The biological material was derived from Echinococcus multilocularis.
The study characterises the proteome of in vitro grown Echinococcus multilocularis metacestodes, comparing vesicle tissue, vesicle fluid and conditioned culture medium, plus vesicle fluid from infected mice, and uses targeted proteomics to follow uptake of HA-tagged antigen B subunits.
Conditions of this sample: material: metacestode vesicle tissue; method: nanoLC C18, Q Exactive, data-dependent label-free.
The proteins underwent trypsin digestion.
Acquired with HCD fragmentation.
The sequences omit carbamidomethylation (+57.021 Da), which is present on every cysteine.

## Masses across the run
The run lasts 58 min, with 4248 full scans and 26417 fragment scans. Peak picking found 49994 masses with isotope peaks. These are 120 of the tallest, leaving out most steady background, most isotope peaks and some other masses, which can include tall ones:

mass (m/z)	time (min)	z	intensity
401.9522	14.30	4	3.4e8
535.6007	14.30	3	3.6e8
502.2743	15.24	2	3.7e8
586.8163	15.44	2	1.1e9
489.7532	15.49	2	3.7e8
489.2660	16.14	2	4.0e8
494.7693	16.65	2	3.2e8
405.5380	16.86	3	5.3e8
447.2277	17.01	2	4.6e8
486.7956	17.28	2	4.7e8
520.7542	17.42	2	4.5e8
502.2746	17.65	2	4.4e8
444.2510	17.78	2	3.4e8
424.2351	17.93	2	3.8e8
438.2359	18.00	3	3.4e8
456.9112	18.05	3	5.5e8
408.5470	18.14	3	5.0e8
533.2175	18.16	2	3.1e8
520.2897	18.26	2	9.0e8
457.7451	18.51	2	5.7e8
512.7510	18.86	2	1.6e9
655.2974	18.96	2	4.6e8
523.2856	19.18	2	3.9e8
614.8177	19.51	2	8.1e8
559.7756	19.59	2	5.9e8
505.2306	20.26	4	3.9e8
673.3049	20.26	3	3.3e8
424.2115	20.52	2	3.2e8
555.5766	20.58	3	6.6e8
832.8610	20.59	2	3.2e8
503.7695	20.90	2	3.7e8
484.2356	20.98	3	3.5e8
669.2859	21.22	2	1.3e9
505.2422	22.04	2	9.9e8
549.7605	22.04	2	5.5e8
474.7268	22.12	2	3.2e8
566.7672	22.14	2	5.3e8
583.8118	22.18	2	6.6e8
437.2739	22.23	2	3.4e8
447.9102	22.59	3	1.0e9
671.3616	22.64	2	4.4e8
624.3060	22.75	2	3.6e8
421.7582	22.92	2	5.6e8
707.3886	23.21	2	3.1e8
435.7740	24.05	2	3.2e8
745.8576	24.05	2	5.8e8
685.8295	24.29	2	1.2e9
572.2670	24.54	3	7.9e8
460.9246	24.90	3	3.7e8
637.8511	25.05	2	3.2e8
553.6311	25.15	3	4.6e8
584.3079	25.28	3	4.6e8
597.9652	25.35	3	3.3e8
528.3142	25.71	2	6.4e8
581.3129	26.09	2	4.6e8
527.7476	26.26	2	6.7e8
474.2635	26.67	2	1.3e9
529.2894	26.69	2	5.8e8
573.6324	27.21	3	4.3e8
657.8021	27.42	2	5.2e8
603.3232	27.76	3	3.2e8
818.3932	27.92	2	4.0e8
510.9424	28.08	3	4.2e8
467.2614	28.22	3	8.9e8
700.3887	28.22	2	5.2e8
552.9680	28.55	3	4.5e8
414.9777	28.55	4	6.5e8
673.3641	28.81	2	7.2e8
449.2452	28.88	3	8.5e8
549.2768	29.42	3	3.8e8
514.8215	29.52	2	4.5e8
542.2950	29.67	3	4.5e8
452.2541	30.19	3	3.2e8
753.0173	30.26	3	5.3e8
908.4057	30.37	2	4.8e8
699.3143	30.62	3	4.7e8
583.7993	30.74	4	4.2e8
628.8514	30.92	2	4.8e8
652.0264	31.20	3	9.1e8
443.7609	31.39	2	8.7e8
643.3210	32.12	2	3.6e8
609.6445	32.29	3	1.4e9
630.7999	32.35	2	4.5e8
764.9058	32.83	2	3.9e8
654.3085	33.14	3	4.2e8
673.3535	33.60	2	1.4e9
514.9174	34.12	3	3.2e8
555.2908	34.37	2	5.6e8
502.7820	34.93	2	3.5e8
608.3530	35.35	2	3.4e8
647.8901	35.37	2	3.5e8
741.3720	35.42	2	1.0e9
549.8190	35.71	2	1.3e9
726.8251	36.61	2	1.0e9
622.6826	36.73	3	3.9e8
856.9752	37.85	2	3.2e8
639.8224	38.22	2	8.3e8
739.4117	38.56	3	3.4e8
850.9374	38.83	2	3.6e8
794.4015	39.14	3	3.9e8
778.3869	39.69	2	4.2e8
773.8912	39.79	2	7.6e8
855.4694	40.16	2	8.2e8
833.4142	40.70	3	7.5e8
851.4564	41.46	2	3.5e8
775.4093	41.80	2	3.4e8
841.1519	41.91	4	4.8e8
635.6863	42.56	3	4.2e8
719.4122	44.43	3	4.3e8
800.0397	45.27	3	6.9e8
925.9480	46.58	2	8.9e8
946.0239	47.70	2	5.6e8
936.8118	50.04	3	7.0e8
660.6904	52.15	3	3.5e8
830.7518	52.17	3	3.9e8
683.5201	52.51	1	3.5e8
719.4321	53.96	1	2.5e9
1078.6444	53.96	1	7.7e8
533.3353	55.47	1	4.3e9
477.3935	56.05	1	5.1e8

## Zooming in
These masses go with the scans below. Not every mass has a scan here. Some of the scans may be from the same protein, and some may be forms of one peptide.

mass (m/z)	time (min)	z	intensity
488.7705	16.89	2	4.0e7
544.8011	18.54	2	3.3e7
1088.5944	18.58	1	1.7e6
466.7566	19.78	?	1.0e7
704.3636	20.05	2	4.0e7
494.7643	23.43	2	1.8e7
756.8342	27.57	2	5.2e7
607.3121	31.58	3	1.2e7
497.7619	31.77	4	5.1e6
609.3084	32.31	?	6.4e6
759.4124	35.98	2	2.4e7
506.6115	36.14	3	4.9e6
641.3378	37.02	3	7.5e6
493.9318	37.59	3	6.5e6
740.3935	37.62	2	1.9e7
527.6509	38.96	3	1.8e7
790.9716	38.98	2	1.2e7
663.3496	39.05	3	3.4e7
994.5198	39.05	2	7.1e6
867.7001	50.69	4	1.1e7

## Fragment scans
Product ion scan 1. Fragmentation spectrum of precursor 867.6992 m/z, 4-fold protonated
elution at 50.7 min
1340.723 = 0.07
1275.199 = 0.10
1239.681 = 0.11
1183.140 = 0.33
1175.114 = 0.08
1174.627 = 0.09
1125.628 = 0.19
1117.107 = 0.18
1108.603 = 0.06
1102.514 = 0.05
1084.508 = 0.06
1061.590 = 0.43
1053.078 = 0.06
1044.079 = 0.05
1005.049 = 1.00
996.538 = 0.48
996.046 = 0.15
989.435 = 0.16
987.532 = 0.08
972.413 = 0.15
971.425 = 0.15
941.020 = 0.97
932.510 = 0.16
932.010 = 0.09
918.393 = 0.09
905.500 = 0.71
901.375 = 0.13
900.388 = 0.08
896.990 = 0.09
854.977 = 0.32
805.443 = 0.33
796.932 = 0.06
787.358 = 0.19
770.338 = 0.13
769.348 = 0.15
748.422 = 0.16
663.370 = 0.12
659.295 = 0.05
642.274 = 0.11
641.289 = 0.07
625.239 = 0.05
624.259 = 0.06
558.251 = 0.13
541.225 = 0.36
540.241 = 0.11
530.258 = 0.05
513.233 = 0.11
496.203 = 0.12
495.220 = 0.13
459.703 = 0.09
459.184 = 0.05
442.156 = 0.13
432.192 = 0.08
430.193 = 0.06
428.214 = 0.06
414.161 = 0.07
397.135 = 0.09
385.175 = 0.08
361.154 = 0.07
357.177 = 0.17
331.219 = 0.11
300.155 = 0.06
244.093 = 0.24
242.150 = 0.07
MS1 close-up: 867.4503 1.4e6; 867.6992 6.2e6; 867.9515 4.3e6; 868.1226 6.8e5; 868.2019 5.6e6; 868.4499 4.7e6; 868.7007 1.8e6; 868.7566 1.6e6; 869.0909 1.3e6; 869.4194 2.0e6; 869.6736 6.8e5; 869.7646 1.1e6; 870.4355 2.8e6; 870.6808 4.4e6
Explained peaks:
mz,ion
331.219,y2
663.370,y11^2+
748.422,y13^2+
805.443,y14^2+
854.977,y15^2+
905.500,y16^2+
941.020,y17^2+
1005.049,y18^2+
1061.590,y19^2+
1125.628,y20^2+
1183.140,y21^2+
1239.681,y22^2+
1275.199,y23^2+
1340.723,y24^2+
459.184,b4
558.251,b5
659.295,b6
787.358,b7
918.393,b8
989.435,b9
1102.514,b10
796.932,y14-NH3^2+
896.990,y16-NH3^2+
932.010,y17-H2O^2+
932.510,y17-NH3^2+
996.046,y18-H2O^2+
996.538,y18-NH3^2+
1053.078,y19-NH3^2+
1117.107,y20-NH3^2+
1174.627,y21-NH3^2+
442.156,b4-NH3
540.241,b5-H2O
541.225,b5-NH3
641.289,b6-H2O
642.274,b6-NH3
769.348,b7-H2O
770.338,b7-NH3
900.388,b8-H2O
901.375,b8-NH3
971.425,b9-H2O
972.413,b9-NH3
1084.508,b10-H2O
530.258,a5
242.150,internal QL
244.093,internal DQ
300.155,internal AID
357.177,internal IDQ
361.154,internal TQM
428.214,internal AIDQ
430.193,internal TDNV
432.192,internal TQMA
Rank 1: QTDNVTQMAIDQLQATVNGLHSTLLSLNERR as its M+1 isotope
Reliability: confident, 99%
Also possible: none in contention

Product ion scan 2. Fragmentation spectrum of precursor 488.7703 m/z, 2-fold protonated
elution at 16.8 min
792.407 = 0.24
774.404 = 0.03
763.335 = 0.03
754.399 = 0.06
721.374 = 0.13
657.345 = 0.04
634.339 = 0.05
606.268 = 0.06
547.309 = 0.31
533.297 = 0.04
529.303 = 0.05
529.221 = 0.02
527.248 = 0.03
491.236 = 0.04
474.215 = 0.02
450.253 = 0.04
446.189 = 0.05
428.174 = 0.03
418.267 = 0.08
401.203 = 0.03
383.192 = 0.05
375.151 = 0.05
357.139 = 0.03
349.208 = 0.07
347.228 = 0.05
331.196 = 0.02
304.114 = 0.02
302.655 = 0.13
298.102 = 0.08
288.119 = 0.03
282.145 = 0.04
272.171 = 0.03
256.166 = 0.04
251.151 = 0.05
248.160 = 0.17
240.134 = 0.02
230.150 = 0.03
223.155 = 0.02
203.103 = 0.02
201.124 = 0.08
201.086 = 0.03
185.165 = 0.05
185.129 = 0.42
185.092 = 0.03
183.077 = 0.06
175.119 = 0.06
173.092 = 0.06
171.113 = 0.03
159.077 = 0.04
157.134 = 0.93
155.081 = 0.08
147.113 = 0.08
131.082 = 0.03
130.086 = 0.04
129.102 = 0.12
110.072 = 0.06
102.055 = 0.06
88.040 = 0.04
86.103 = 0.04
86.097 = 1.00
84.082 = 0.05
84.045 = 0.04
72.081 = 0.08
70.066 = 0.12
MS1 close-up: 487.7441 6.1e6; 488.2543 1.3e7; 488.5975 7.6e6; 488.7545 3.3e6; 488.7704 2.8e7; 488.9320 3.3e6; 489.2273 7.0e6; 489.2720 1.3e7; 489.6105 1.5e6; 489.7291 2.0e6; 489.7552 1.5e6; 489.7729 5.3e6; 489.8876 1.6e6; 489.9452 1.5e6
Explained peaks:
mz,ion
147.113,y1
248.160,y2
347.228,y3
418.267,y4
533.297,y5
634.339,y6
721.374,y7
792.407,y8
185.129,b2
256.166,b3
129.102,y1-H2O
130.086,y1-NH3
230.150,y2-H2O
774.404,y8-H2O
157.134,a2
131.082,internal AS-CO
159.077,internal AS
171.113,internal AV
201.124,internal VT
288.119,internal TDA
304.114,internal STD
375.151,internal ASTD
72.081,imm V
84.082,imm K-NH3
86.097,imm L/I
88.040,imm D
Rank 1: ALASTDAVTK
Reliability: confident, 99%
Also possible: none in contention

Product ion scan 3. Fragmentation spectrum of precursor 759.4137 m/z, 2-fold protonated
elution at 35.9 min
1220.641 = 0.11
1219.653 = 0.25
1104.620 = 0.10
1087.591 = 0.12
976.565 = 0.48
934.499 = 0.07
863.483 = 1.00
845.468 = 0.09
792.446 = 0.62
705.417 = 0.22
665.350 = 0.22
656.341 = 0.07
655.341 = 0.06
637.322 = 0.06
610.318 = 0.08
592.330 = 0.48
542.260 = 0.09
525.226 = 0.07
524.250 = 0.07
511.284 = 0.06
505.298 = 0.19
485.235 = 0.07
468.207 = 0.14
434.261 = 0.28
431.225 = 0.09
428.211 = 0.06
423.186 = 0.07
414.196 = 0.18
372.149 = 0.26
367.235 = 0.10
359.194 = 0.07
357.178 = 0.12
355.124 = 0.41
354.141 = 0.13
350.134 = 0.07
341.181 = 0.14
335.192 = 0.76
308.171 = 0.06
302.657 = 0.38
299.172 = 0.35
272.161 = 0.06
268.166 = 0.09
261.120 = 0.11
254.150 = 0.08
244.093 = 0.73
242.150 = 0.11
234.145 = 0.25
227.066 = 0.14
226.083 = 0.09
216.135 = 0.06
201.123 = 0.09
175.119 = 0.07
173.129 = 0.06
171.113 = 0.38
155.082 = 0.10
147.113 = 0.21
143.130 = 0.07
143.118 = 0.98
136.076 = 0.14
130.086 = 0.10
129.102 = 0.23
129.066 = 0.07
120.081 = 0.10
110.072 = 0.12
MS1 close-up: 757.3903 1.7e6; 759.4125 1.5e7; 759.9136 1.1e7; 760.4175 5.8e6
Explained peaks:
mz,ion
147.113,y1
234.145,y2
335.192,y3
434.261,y4
505.298,y5
592.330,y6
705.417,y7
792.446,y8
863.483,y9
976.565,y10
1104.620,y11
1219.653,y12
171.113,b2
299.172,b3
414.196,b4
542.260,b5
655.341,b6
129.102,y1-H2O
130.086,y1-NH3
216.135,y2-H2O
845.468,y9-H2O
1087.591,y11-NH3
665.350,y13-H2O^2+
524.250,b5-H2O
525.226,b5-NH3
143.118,a2
173.129,internal SL-CO
201.123,internal SL
242.150,internal IQ
244.093,internal QD
254.150,internal LAS-H2O
272.161,internal LAS
357.178,internal IQD
359.194,internal ASLS
372.149,internal QDQ
428.211,internal DQLA
485.235,internal IQDQ
Rank 1: GIQDQLASLSAVTSK
Reliability: confident, 99%
Also possible: none in contention

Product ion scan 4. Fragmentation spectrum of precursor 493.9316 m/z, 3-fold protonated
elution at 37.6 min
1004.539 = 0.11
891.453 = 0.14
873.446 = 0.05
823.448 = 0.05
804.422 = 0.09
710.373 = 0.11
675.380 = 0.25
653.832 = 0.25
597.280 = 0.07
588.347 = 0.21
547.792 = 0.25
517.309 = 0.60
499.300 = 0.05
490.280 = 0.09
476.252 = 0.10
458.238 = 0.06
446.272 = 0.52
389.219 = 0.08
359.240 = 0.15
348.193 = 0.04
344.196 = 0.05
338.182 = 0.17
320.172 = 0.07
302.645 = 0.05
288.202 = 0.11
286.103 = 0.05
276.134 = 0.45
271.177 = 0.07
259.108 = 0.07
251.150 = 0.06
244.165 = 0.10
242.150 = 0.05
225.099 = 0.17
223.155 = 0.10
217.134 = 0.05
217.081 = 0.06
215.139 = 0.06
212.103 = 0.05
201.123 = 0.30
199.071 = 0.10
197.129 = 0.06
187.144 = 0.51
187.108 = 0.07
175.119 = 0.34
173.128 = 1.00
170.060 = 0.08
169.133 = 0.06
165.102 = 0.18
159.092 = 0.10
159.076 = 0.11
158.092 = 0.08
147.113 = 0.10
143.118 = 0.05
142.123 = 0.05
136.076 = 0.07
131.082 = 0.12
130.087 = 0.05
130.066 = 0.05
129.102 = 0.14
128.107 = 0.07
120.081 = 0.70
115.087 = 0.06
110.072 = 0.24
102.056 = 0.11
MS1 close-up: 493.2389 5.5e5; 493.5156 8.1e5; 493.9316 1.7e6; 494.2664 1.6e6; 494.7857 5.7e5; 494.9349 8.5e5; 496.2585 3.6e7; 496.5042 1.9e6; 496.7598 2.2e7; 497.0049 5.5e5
Explained peaks:
mz,ion
175.119,y1
288.202,y2
359.240,y3
446.272,y4
517.309,y5
588.347,y6
675.380,y7
804.422,y8
891.453,y9
1004.539,y10
201.123,b2
348.193,b3
476.252,b4
158.092,y1-NH3
271.177,y2-NH3
499.300,y5-H2O
873.446,y9-H2O
458.238,b4-H2O
173.128,a2
131.082,internal SA-CO
159.076,internal SA
199.071,internal SE-H2O
217.081,internal SE
242.150,internal QL
276.134,internal FQ
389.219,internal IFQ
102.056,imm E
120.081,imm F
Rank 1: SIFQLSESAASAIR
Reliability: confident, 99%
Also possible: none in contention

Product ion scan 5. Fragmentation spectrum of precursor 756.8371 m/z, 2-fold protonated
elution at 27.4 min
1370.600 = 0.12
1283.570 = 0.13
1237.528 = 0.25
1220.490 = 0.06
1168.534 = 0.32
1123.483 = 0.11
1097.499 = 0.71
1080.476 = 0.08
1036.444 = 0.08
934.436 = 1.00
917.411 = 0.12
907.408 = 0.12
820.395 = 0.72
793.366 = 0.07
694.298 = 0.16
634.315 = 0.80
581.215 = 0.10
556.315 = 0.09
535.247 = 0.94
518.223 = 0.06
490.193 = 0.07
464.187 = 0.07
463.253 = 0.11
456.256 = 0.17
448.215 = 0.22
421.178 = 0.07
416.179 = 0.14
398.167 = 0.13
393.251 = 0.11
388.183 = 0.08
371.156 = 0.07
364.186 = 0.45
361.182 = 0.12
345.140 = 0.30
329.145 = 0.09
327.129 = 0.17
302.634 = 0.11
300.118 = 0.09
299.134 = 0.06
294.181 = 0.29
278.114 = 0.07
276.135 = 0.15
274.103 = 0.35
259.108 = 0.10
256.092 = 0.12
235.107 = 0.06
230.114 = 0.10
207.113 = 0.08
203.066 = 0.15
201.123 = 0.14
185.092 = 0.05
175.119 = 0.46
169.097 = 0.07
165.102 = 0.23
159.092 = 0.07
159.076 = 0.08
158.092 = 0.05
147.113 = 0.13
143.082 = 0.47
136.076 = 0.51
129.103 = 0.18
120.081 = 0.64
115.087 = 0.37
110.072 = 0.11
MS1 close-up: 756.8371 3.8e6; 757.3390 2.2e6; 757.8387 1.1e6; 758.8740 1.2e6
Explained peaks:
mz,ion
175.119,y1
361.182,y3
448.215,y4
535.247,y5
634.315,y6
820.395,y7
934.436,y8
1097.499,y9
1168.534,y10
1283.570,y11
1370.600,y12
143.082,b2
230.114,b3
345.140,b4
416.179,b5
158.092,y1-NH3
518.223,y5-NH3
917.411,y8-NH3
1080.476,y9-NH3
327.129,b4-H2O
398.167,b5-H2O
115.087,a2
388.183,a5
159.076,internal AS
203.066,internal SD
207.113,internal AY-CO
235.107,internal AY
256.092,internal ASD-H2O
274.103,internal ASD
278.114,internal YN
136.076,imm Y
159.092,imm W
Rank 1: AASDAYNWVSSGER
Reliability: confident, 99%
Also possible: none in contention

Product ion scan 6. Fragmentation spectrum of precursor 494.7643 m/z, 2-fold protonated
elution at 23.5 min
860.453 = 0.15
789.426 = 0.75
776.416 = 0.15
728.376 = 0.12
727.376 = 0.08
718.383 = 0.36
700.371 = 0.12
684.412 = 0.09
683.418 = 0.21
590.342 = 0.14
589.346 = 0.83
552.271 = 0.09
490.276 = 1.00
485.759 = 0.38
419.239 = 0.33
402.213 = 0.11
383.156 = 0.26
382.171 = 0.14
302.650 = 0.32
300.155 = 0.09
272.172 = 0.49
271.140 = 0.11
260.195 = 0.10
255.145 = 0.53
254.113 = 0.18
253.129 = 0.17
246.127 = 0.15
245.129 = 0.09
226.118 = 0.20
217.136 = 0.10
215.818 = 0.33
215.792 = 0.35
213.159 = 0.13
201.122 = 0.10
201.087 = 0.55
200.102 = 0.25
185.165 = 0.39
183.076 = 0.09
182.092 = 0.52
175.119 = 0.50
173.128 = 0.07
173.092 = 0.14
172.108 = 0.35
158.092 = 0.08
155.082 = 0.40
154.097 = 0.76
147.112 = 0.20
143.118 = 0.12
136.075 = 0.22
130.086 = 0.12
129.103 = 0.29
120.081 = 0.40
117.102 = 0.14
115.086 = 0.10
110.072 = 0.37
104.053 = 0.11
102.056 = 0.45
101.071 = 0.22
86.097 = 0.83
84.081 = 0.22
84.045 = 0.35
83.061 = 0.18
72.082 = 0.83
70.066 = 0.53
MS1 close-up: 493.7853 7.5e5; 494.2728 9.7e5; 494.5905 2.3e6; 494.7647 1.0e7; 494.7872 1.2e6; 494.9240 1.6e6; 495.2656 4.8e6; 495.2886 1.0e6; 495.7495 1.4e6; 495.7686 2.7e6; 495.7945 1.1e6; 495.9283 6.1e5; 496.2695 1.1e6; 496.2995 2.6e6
Explained peaks:
mz,ion
175.119,y1
272.172,y2
419.239,y3
490.276,y4
589.346,y5
718.383,y6
789.426,y7
860.453,y8
200.102,b2
271.140,b3
158.092,y1-NH3
255.145,y2-NH3
402.213,y3-NH3
700.371,y6-H2O
182.092,b2-H2O
183.076,b2-NH3
253.129,b3-H2O
254.113,b3-NH3
382.171,b4-H2O
383.156,b4-NH3
552.271,b6-H2O
101.071,a1
172.108,a2
485.759,precursor-H2O^2+
173.092,internal AE-CO
201.087,internal AE
245.129,internal FP
300.155,internal AEV
70.066,imm P
72.082,imm V
84.045,imm E-H2O
102.056,imm E
120.081,imm F
Rank 1: QAAEVAFPR
Reliability: confident, 99%
Also possible: none in contention

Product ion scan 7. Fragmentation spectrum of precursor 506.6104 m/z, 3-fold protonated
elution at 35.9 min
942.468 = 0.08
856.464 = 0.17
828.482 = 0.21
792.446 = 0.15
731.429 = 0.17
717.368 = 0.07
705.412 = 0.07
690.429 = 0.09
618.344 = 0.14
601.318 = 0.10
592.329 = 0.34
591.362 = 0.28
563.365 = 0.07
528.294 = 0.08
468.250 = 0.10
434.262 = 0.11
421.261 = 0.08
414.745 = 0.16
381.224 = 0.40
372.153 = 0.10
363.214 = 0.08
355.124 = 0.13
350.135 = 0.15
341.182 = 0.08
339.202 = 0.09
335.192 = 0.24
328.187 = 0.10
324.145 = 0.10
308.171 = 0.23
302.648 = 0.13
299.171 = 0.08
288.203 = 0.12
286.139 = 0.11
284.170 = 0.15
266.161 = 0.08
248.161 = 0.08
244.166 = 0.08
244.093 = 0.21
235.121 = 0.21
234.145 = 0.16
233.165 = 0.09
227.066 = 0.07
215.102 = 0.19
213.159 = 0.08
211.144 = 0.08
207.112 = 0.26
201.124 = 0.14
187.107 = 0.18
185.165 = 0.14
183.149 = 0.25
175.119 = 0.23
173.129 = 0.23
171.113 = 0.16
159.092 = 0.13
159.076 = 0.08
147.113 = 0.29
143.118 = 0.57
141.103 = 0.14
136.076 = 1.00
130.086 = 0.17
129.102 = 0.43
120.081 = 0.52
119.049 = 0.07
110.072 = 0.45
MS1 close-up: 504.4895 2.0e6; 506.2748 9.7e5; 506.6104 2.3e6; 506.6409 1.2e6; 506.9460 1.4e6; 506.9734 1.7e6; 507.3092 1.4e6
The same neutral mass as scan 3, in a different charge state and at about the same time. Shared peaks include that scan's b3, y1, y2, y3, y4, y6, y7 and y8.
Explained peaks:
mz,ion
147.113,y1
234.145,y2
335.192,y3
434.262,y4
592.329,y6
705.412,y7
792.446,y8
171.113,b2
299.171,b3
129.102,y1-H2O
130.086,y1-NH3
143.118,a2
372.153,internal QDQ
Rank 1: GIQDQLASLSAVTSK
Reliability: confident, 99%
Also possible: none in contention
Probably mixed in: VAHLLGVPLQELTK (3+), giving y2 248.161, b3 308.171, b6 591.362, y5 618.344, b7 690.429, y6 731.429, y7 828.482

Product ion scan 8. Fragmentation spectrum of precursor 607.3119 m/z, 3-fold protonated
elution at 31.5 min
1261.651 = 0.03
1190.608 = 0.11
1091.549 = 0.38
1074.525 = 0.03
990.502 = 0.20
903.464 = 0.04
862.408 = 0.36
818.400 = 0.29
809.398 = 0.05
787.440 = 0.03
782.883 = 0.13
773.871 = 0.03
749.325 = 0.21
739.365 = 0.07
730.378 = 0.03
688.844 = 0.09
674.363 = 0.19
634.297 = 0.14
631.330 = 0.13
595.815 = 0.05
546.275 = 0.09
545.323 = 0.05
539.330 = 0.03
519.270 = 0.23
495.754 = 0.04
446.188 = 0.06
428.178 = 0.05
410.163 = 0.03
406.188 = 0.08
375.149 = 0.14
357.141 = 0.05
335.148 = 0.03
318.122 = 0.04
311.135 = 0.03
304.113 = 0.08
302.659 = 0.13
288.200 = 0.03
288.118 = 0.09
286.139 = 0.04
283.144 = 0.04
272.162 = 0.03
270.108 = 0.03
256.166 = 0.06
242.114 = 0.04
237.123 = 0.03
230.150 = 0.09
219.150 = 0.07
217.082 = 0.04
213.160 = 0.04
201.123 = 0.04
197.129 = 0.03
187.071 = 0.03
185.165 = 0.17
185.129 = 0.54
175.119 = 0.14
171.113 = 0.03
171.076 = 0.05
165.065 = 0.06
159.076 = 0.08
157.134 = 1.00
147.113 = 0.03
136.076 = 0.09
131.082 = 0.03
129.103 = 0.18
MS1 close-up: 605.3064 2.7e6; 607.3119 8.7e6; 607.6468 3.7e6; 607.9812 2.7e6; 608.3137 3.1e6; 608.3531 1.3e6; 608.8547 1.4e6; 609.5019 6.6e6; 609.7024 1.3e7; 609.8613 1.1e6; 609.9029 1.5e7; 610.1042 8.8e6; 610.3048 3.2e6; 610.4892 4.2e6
Compared with scan 2, the neutral mass is about 843.39 Da heavier. Shared peaks include that scan's b2 and b3. Shifted by that mass: scan 2's y1 to 990.502 (y8 here), y2 to 1091.549 (y9 here), y3 to 1190.608 (y10 here), y4 to 1261.651 (y11 here).
Explained peaks:
mz,ion
175.119,y1
335.148,y2
406.188,y3
519.270,y4
634.297,y5
749.325,y6
862.408,y7
990.502,y8
495.754,y8^2+
1091.549,y9
546.275,y9^2+
1190.608,y10
595.815,y10^2+
1261.651,y11
631.330,y11^2+
688.844,y12^2+
739.365,y13^2+
782.883,y14^2+
818.400,y15^2+
185.129,b2
256.166,b3
318.122,y2-NH3
1074.525,y9-NH3
773.871,y14-H2O^2+
809.398,y15-H2O^2+
157.134,a2
131.082,internal AS-CO
159.076,internal AS
171.113,internal AV
187.071,internal DA
201.123,internal VT
217.082,internal TD
230.150,internal TK
270.108,internal TDA-H2O
272.162,internal LAS
286.139,internal DAV
288.118,internal TDA
304.113,internal STD
375.149,internal ASTD
Rank 1: ALASTDAVTKLDDIACR
Reliability: confident, 99%
Also possible: none in contention

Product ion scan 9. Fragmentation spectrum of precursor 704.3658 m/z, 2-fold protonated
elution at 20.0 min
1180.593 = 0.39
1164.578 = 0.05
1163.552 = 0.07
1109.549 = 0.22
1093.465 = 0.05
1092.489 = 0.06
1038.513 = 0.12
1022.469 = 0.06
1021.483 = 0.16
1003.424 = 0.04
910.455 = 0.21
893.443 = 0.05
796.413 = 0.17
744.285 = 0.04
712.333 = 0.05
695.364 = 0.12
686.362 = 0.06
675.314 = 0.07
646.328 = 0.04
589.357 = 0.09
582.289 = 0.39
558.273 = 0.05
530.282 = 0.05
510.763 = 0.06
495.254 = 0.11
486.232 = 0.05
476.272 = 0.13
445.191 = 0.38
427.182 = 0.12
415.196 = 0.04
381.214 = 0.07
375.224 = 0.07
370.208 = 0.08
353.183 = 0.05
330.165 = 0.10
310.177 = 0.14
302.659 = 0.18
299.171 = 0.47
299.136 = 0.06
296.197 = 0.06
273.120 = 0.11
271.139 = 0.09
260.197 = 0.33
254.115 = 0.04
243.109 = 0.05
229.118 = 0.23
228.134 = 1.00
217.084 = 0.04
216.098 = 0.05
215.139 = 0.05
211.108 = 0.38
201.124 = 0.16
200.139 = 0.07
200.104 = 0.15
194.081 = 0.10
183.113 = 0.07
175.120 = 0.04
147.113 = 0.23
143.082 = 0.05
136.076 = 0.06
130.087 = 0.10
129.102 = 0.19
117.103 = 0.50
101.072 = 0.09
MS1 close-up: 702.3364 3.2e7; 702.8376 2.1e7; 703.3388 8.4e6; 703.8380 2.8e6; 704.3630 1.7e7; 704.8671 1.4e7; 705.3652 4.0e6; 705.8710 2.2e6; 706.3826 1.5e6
Explained peaks:
mz,ion
147.113,y1
310.177,y2
381.214,y3
495.254,y4
582.289,y5
695.364,y6
796.413,y7
910.455,y8
1038.513,y9
1109.549,y10
1180.593,y11
228.134,b2
299.171,b3
370.208,b4
129.102,y1-H2O
130.087,y1-NH3
893.443,y8-NH3
1021.483,y9-NH3
510.763,y9-H2O^2+
1163.552,y11-NH3
646.328,y12-NH3^2+
211.108,b2-NH3
353.183,b4-NH3
200.139,a2
143.082,internal AA
183.113,internal IS-H2O
200.104,internal QA
201.124,internal IS
215.139,internal TI
216.098,internal NT
243.109,internal QN
271.139,internal QAA
273.120,internal SNA
101.072,imm Q
136.076,imm Y
Rank 1: VQAAQNTISNAYK
Reliability: confident, 99%
Also possible: none in contention

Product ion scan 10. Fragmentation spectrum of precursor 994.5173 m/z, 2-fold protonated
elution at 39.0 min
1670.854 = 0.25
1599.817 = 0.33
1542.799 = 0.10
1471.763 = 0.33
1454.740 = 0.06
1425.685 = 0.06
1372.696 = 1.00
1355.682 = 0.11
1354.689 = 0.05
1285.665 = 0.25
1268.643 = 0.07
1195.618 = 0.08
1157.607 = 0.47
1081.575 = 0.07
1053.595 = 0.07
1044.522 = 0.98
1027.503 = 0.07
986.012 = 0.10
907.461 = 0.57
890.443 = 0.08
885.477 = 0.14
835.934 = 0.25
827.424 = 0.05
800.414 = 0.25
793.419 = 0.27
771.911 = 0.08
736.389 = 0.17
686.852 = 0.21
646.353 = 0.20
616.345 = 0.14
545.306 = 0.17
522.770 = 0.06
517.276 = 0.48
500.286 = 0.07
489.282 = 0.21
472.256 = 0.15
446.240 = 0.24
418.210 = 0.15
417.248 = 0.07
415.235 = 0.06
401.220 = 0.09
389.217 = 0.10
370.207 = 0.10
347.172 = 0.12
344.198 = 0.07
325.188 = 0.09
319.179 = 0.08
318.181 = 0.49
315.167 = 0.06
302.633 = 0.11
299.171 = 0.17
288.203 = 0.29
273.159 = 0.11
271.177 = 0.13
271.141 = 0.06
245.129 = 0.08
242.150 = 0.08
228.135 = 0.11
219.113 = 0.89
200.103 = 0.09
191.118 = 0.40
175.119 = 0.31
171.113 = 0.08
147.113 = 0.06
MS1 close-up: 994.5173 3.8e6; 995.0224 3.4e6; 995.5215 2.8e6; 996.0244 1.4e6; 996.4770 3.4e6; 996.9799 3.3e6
Explained peaks:
mz,ion
175.119,y1
288.203,y2
417.248,y3
545.306,y4
646.353,y5
793.419,y6
907.461,y7
1044.522,y8
1157.607,y9
1285.665,y10
1372.696,y11
686.852,y11^2+
1471.763,y12
736.389,y12^2+
1542.799,y13
771.911,y13^2+
1599.817,y14
800.414,y14^2+
1670.854,y15
835.934,y15^2+
885.477,y16^2+
219.113,b2
318.181,b3
389.217,b4
446.240,b5
517.276,b6
616.345,b7
1081.575,b11
1195.618,b12
271.177,y2-NH3
890.443,y7-NH3
1027.503,y8-NH3
1268.643,y10-NH3
1354.689,y11-H2O
1355.682,y11-NH3
1454.740,y12-NH3
827.424,y15-NH3^2+
191.118,a2
489.282,a6
986.012,precursor-NH3^2+
171.113,internal VA
200.103,internal AGA
228.135,internal VAG
242.150,internal QL
299.171,internal VAGA
315.167,internal VSQ
Rank 1: AFVAGAVSQLHNFTQELR
Reliability: confident, 99%
Also possible: none in contention

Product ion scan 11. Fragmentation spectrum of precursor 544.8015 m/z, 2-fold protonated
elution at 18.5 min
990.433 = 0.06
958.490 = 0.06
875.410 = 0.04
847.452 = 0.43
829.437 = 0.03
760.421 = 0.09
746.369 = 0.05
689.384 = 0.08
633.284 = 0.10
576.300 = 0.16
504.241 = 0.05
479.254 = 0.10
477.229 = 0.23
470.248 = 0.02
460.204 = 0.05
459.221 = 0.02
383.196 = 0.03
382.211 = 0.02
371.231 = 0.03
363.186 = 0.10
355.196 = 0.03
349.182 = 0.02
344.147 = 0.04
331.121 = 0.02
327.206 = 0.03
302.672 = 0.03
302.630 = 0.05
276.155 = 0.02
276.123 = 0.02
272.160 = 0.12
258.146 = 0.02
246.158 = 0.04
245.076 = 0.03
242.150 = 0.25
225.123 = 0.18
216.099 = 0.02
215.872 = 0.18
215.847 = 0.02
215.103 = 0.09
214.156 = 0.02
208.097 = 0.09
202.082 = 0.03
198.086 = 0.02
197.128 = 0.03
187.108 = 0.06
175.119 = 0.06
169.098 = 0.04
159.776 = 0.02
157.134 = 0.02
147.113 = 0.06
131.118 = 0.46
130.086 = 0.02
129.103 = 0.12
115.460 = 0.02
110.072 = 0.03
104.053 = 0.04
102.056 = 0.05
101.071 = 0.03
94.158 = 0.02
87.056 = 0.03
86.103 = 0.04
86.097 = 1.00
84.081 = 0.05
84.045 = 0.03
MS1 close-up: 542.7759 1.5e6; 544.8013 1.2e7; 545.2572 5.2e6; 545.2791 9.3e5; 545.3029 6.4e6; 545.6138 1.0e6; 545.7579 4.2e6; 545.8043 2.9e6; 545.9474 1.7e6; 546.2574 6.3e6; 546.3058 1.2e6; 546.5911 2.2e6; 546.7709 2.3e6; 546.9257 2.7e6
Explained peaks:
mz,ion
147.113,y1
276.155,y2
363.186,y3
477.229,y4
576.300,y5
689.384,y6
760.421,y7
847.452,y8
242.150,b2
129.103,y1-H2O
130.086,y1-NH3
258.146,y2-H2O
459.221,y4-H2O
460.204,y4-NH3
829.437,y8-H2O
958.490,y9-NH3
479.254,y9-H2O^2+
225.123,b2-NH3
382.211,b4-H2O
383.196,b4-NH3
214.156,a2
198.086,internal QS-H2O
202.082,internal NS
216.099,internal QS
272.160,internal SAL
371.231,internal SALV
84.045,imm E-H2O
84.081,imm K-NH3
86.097,imm L/I
87.056,imm N
101.071,imm Q
102.056,imm E
Rank 1: LQSALVNSEK
Reliability: confident, 99%
Also possible: none in contention

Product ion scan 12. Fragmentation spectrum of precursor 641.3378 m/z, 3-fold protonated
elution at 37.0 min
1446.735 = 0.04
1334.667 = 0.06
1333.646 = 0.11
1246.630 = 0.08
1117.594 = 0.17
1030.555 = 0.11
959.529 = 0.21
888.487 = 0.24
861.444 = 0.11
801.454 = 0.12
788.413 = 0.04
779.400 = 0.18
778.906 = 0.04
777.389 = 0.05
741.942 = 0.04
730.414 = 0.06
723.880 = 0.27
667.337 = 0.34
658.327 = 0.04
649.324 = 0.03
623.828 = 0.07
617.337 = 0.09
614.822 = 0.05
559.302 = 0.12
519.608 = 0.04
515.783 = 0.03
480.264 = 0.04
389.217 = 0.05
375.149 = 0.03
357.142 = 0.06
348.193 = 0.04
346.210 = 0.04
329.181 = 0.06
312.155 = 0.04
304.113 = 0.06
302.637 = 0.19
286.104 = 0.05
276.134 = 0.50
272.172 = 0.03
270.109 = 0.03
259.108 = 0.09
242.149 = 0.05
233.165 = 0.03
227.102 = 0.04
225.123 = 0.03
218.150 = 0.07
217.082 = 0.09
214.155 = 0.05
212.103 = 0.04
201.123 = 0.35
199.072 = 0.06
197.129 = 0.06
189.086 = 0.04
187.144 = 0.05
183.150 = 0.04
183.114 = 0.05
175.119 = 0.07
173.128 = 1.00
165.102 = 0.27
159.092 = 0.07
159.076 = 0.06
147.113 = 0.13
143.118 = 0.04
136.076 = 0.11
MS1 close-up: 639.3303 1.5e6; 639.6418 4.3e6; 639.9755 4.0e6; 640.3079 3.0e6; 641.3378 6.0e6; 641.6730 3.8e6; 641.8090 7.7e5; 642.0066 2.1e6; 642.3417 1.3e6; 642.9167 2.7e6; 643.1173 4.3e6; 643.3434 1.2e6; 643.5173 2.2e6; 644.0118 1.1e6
Compared with scan 4, the neutral mass is about 442.22 Da heavier. Shared peaks include scan 4's b2 and b3. Moved by the same mass: that scan's y1 to 617.337 (y5 here), y2 to 730.414 (y6 here), y3 to 801.454 (y7 here), y4 to 888.487 (y8 here), y5 to 959.529 (y9 here).
Explained peaks:
mz,ion
147.113,y1
218.150,y2
346.210,y3
617.337,y5
730.414,y6
801.454,y7
888.487,y8
959.529,y9
480.264,y9^2+
1030.555,y10
515.783,y10^2+
1117.594,y11
559.302,y11^2+
1246.630,y12
623.828,y12^2+
1333.646,y13
667.337,y13^2+
1446.735,y14
723.880,y14^2+
861.444,y16^2+
201.123,b2
348.193,b3
329.181,y3-NH3
614.822,y12-H2O^2+
658.327,y13-H2O^2+
778.906,y15-H2O^2+
779.400,y15-NH3^2+
183.114,b2-H2O
173.128,a2
159.076,internal SA
189.086,internal SE-CO
199.072,internal SE-H2O
214.155,internal QL-CO
217.082,internal SE
242.149,internal QL
276.134,internal FQ
286.104,internal SES-H2O
304.113,internal SES
375.149,internal SESA
389.217,internal IFQ
Rank 1: SIFQLSESAASAIRDQAK
Reliability: confident, 99%
Also possible: none in contention

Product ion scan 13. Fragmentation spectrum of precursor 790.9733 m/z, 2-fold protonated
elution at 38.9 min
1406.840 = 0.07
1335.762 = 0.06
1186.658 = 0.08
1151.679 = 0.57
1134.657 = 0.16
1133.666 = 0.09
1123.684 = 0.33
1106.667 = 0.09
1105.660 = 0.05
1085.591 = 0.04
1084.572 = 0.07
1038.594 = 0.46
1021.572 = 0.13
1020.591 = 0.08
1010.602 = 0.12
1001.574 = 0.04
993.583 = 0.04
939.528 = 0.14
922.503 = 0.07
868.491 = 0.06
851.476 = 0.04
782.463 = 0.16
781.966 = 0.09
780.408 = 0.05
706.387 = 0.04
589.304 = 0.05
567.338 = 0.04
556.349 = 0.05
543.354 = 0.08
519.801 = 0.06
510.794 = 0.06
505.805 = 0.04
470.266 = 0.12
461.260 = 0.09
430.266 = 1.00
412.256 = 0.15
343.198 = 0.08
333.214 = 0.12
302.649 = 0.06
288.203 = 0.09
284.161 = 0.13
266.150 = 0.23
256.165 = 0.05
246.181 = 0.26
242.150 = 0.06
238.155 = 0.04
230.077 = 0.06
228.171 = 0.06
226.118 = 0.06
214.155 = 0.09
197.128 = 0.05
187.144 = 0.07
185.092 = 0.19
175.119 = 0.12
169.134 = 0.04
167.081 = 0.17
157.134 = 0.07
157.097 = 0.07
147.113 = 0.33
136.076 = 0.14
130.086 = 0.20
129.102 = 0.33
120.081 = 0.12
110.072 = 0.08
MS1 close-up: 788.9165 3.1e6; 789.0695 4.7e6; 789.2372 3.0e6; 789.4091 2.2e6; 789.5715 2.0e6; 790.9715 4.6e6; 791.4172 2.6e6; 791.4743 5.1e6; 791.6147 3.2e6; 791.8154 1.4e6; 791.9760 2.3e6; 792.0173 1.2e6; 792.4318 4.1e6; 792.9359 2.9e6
Explained peaks:
mz,ion
147.113,y1
246.181,y2
333.214,y3
430.266,y4
543.354,y5
556.349,y10^2+
242.150,b2
470.266,b4
868.491,b7
939.528,b8
1038.594,b9
519.801,b9^2+
1151.679,b10
1335.762,b12
129.102,y1-H2O
130.086,y1-NH3
228.171,y2-H2O
412.256,y4-H2O
922.503,b8-NH3
461.260,b8-H2O^2+
1020.591,b9-H2O
1021.572,b9-NH3
510.794,b9-H2O^2+
1133.666,b10-H2O
1134.657,b10-NH3
567.338,b10-H2O^2+
214.155,a2
1010.602,a9
1123.684,a10
781.966,precursor-H2O^2+
782.463,precursor-NH3^2+
157.097,internal PS-CO
167.081,internal PS-H2O
185.092,internal PS
266.150,internal PSV-H2O
284.161,internal PSV
Rank 1: QILDRLEAVIPSVK
Reliability: confident, 99%
Also possible: none in contention

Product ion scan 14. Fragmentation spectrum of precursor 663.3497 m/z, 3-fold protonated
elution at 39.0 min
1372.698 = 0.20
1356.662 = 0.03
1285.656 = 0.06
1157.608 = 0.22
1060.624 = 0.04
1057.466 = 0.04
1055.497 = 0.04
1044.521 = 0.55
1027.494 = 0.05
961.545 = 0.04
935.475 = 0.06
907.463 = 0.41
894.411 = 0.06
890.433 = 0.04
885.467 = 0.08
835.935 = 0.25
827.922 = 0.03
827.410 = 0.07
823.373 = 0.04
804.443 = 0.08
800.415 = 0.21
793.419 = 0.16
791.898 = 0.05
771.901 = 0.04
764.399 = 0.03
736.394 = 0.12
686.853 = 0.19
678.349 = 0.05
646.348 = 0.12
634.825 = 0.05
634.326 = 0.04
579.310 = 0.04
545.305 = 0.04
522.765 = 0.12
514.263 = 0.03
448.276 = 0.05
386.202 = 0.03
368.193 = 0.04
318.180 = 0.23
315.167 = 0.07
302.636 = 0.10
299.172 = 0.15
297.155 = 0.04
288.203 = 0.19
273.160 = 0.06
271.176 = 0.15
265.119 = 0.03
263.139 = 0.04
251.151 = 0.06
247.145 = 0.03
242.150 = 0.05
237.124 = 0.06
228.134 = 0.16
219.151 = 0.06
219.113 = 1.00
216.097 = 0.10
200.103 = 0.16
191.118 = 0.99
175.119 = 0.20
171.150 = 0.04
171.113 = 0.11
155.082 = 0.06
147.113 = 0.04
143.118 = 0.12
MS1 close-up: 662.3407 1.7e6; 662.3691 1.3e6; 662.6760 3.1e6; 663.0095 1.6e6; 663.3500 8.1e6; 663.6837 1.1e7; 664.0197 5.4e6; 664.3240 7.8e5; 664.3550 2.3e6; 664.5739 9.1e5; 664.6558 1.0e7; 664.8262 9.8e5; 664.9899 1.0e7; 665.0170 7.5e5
Same neutral mass as scan 10, at another charge and at about the same time. Recurring here: scan 10's y10, y11, y11^2+, y12^2+, y13^2+, y14^2+, y15^2+ and y16^2+.
Explained peaks:
mz,ion
175.119,y1
288.203,y2
545.305,y4
646.348,y5
793.419,y6
907.463,y7
1044.521,y8
522.765,y8^2+
1157.608,y9
579.310,y9^2+
1285.656,y10
1372.698,y11
686.853,y11^2+
736.394,y12^2+
771.901,y13^2+
800.415,y14^2+
835.935,y15^2+
885.467,y16^2+
219.113,b2
318.180,b3
271.176,y2-NH3
315.167,y5-NH3^2+
890.433,y7-NH3
1027.494,y8-NH3
634.326,y10-H2O^2+
634.825,y10-NH3^2+
791.898,y14-NH3^2+
191.118,a2
143.118,internal VA-CO
171.113,internal VA
200.103,internal AGA
216.097,internal SQ
219.151,internal FV-CO
228.134,internal VAG
242.150,internal QL
247.145,internal FV
251.151,internal LH
299.172,internal VAGA
386.202,internal AVSQ
Rank 1: AFVAGAVSQLHNFTQELR
Reliability: confident, 99%
Also possible: none in contention

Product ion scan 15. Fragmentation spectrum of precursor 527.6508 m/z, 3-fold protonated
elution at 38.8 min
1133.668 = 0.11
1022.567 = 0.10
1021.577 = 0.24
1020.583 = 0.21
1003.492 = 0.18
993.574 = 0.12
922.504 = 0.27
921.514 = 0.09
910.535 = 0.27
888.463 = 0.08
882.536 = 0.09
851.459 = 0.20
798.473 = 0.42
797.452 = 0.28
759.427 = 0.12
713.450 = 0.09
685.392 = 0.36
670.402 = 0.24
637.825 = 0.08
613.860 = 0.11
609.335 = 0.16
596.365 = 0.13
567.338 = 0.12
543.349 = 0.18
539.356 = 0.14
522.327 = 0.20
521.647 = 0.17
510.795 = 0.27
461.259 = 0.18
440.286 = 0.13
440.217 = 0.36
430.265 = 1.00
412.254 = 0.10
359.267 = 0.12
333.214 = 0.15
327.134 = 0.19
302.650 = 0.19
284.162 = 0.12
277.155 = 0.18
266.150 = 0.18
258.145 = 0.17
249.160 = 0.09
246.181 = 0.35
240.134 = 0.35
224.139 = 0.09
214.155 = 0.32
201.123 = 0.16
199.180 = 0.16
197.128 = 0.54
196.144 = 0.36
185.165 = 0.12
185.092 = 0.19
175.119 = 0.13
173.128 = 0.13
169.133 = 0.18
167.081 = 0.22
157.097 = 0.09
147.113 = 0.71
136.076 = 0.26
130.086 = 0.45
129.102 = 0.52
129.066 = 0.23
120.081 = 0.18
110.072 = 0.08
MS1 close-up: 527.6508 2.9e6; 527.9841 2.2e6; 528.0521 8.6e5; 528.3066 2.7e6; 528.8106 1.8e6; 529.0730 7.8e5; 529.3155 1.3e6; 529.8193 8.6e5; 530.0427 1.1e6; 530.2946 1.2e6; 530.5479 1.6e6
The same neutral mass as scan 13, at another charge and at about the same time. Recurring here: that scan's y1, y2, y3, y4 and y5.
Explained peaks:
mz,ion
147.113,y1
246.181,y2
333.214,y3
430.265,y4
543.349,y5
713.450,y7
613.860,y11^2+
670.402,y12^2+
129.102,y1-H2O
130.086,y1-NH3
412.254,y4-H2O
224.139,b2-H2O
609.335,b5-NH3
851.459,b7-NH3
921.514,b8-H2O
922.504,b8-NH3
461.259,b8-H2O^2+
1020.583,b9-H2O
1021.577,b9-NH3
510.795,b9-H2O^2+
1133.668,b10-H2O
567.338,b10-H2O^2+
214.155,a2
521.647,precursor-H2O^3+
157.097,internal PS-CO
167.081,internal PS-H2O
185.092,internal PS
266.150,internal PSV-H2O
284.162,internal PSV
Rank 1: QILDRLEAVIPSVK
Reliability: confident, 99%
Also possible: none in contention

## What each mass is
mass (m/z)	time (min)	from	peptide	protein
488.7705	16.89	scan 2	ALASTDAVTK	Sj ts4 protein (A0A068XWY5)
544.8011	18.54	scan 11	LQSALVNSEK	Sj ts4 protein (A0A068XWY5)
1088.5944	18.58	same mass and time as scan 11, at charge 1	LQSALVNSEK	Sj ts4 protein (A0A068XWY5)
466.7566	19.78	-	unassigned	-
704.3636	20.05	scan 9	VQAAQNTISNAYK	Sj ts4 protein (A0A068XWY5)
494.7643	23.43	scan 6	QAAEVAFPR	Sj ts4 protein (A0A068XWY5)
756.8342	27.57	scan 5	AASDAYNWVSSGER	Sj ts4 protein (A0A068XWY5)
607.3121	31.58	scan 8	ALASTDAVTKLDDIACR	Sj ts4 protein (A0A068XWY5)
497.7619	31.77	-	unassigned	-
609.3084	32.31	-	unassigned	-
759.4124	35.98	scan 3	GIQDQLASLSAVTSK	Sj ts4 protein (A0A068XWY5)
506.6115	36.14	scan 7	GIQDQLASLSAVTSK	Sj ts4 protein (A0A068XWY5)
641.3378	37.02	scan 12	SIFQLSESAASAIRDQAK	Sj ts4 protein (A0A068XWY5)
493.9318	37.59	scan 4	SIFQLSESAASAIR	Sj ts4 protein (A0A068XWY5)
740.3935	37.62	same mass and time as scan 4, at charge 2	SIFQLSESAASAIR	Sj ts4 protein (A0A068XWY5)
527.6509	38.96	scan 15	QILDRLEAVIPSVK	Sj ts4 protein (A0A068XWY5)
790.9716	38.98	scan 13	QILDRLEAVIPSVK	Sj ts4 protein (A0A068XWY5)
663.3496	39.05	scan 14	AFVAGAVSQLHNFTQELR	Sj ts4 protein (A0A068XWY5)
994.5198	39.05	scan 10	AFVAGAVSQLHNFTQELR	Sj ts4 protein (A0A068XWY5)
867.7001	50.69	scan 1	QTDNVTQMAIDQLQATVNGLHSTLLSLNERR as its M+1 isotope	Sj ts4 protein (A0A068XWY5)

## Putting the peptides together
- Scans 1, 2, 3, 4, 5, 6, 7, 8, 9, 10, 11, 12, 13, 14 and 15: 12 peptides of Sj ts4 protein (EmuJ_000393000, A0A068XWY5). These scans cover residues 40-53, 56-104, 152-189, 208-216 and 219-267 of its 316 residues.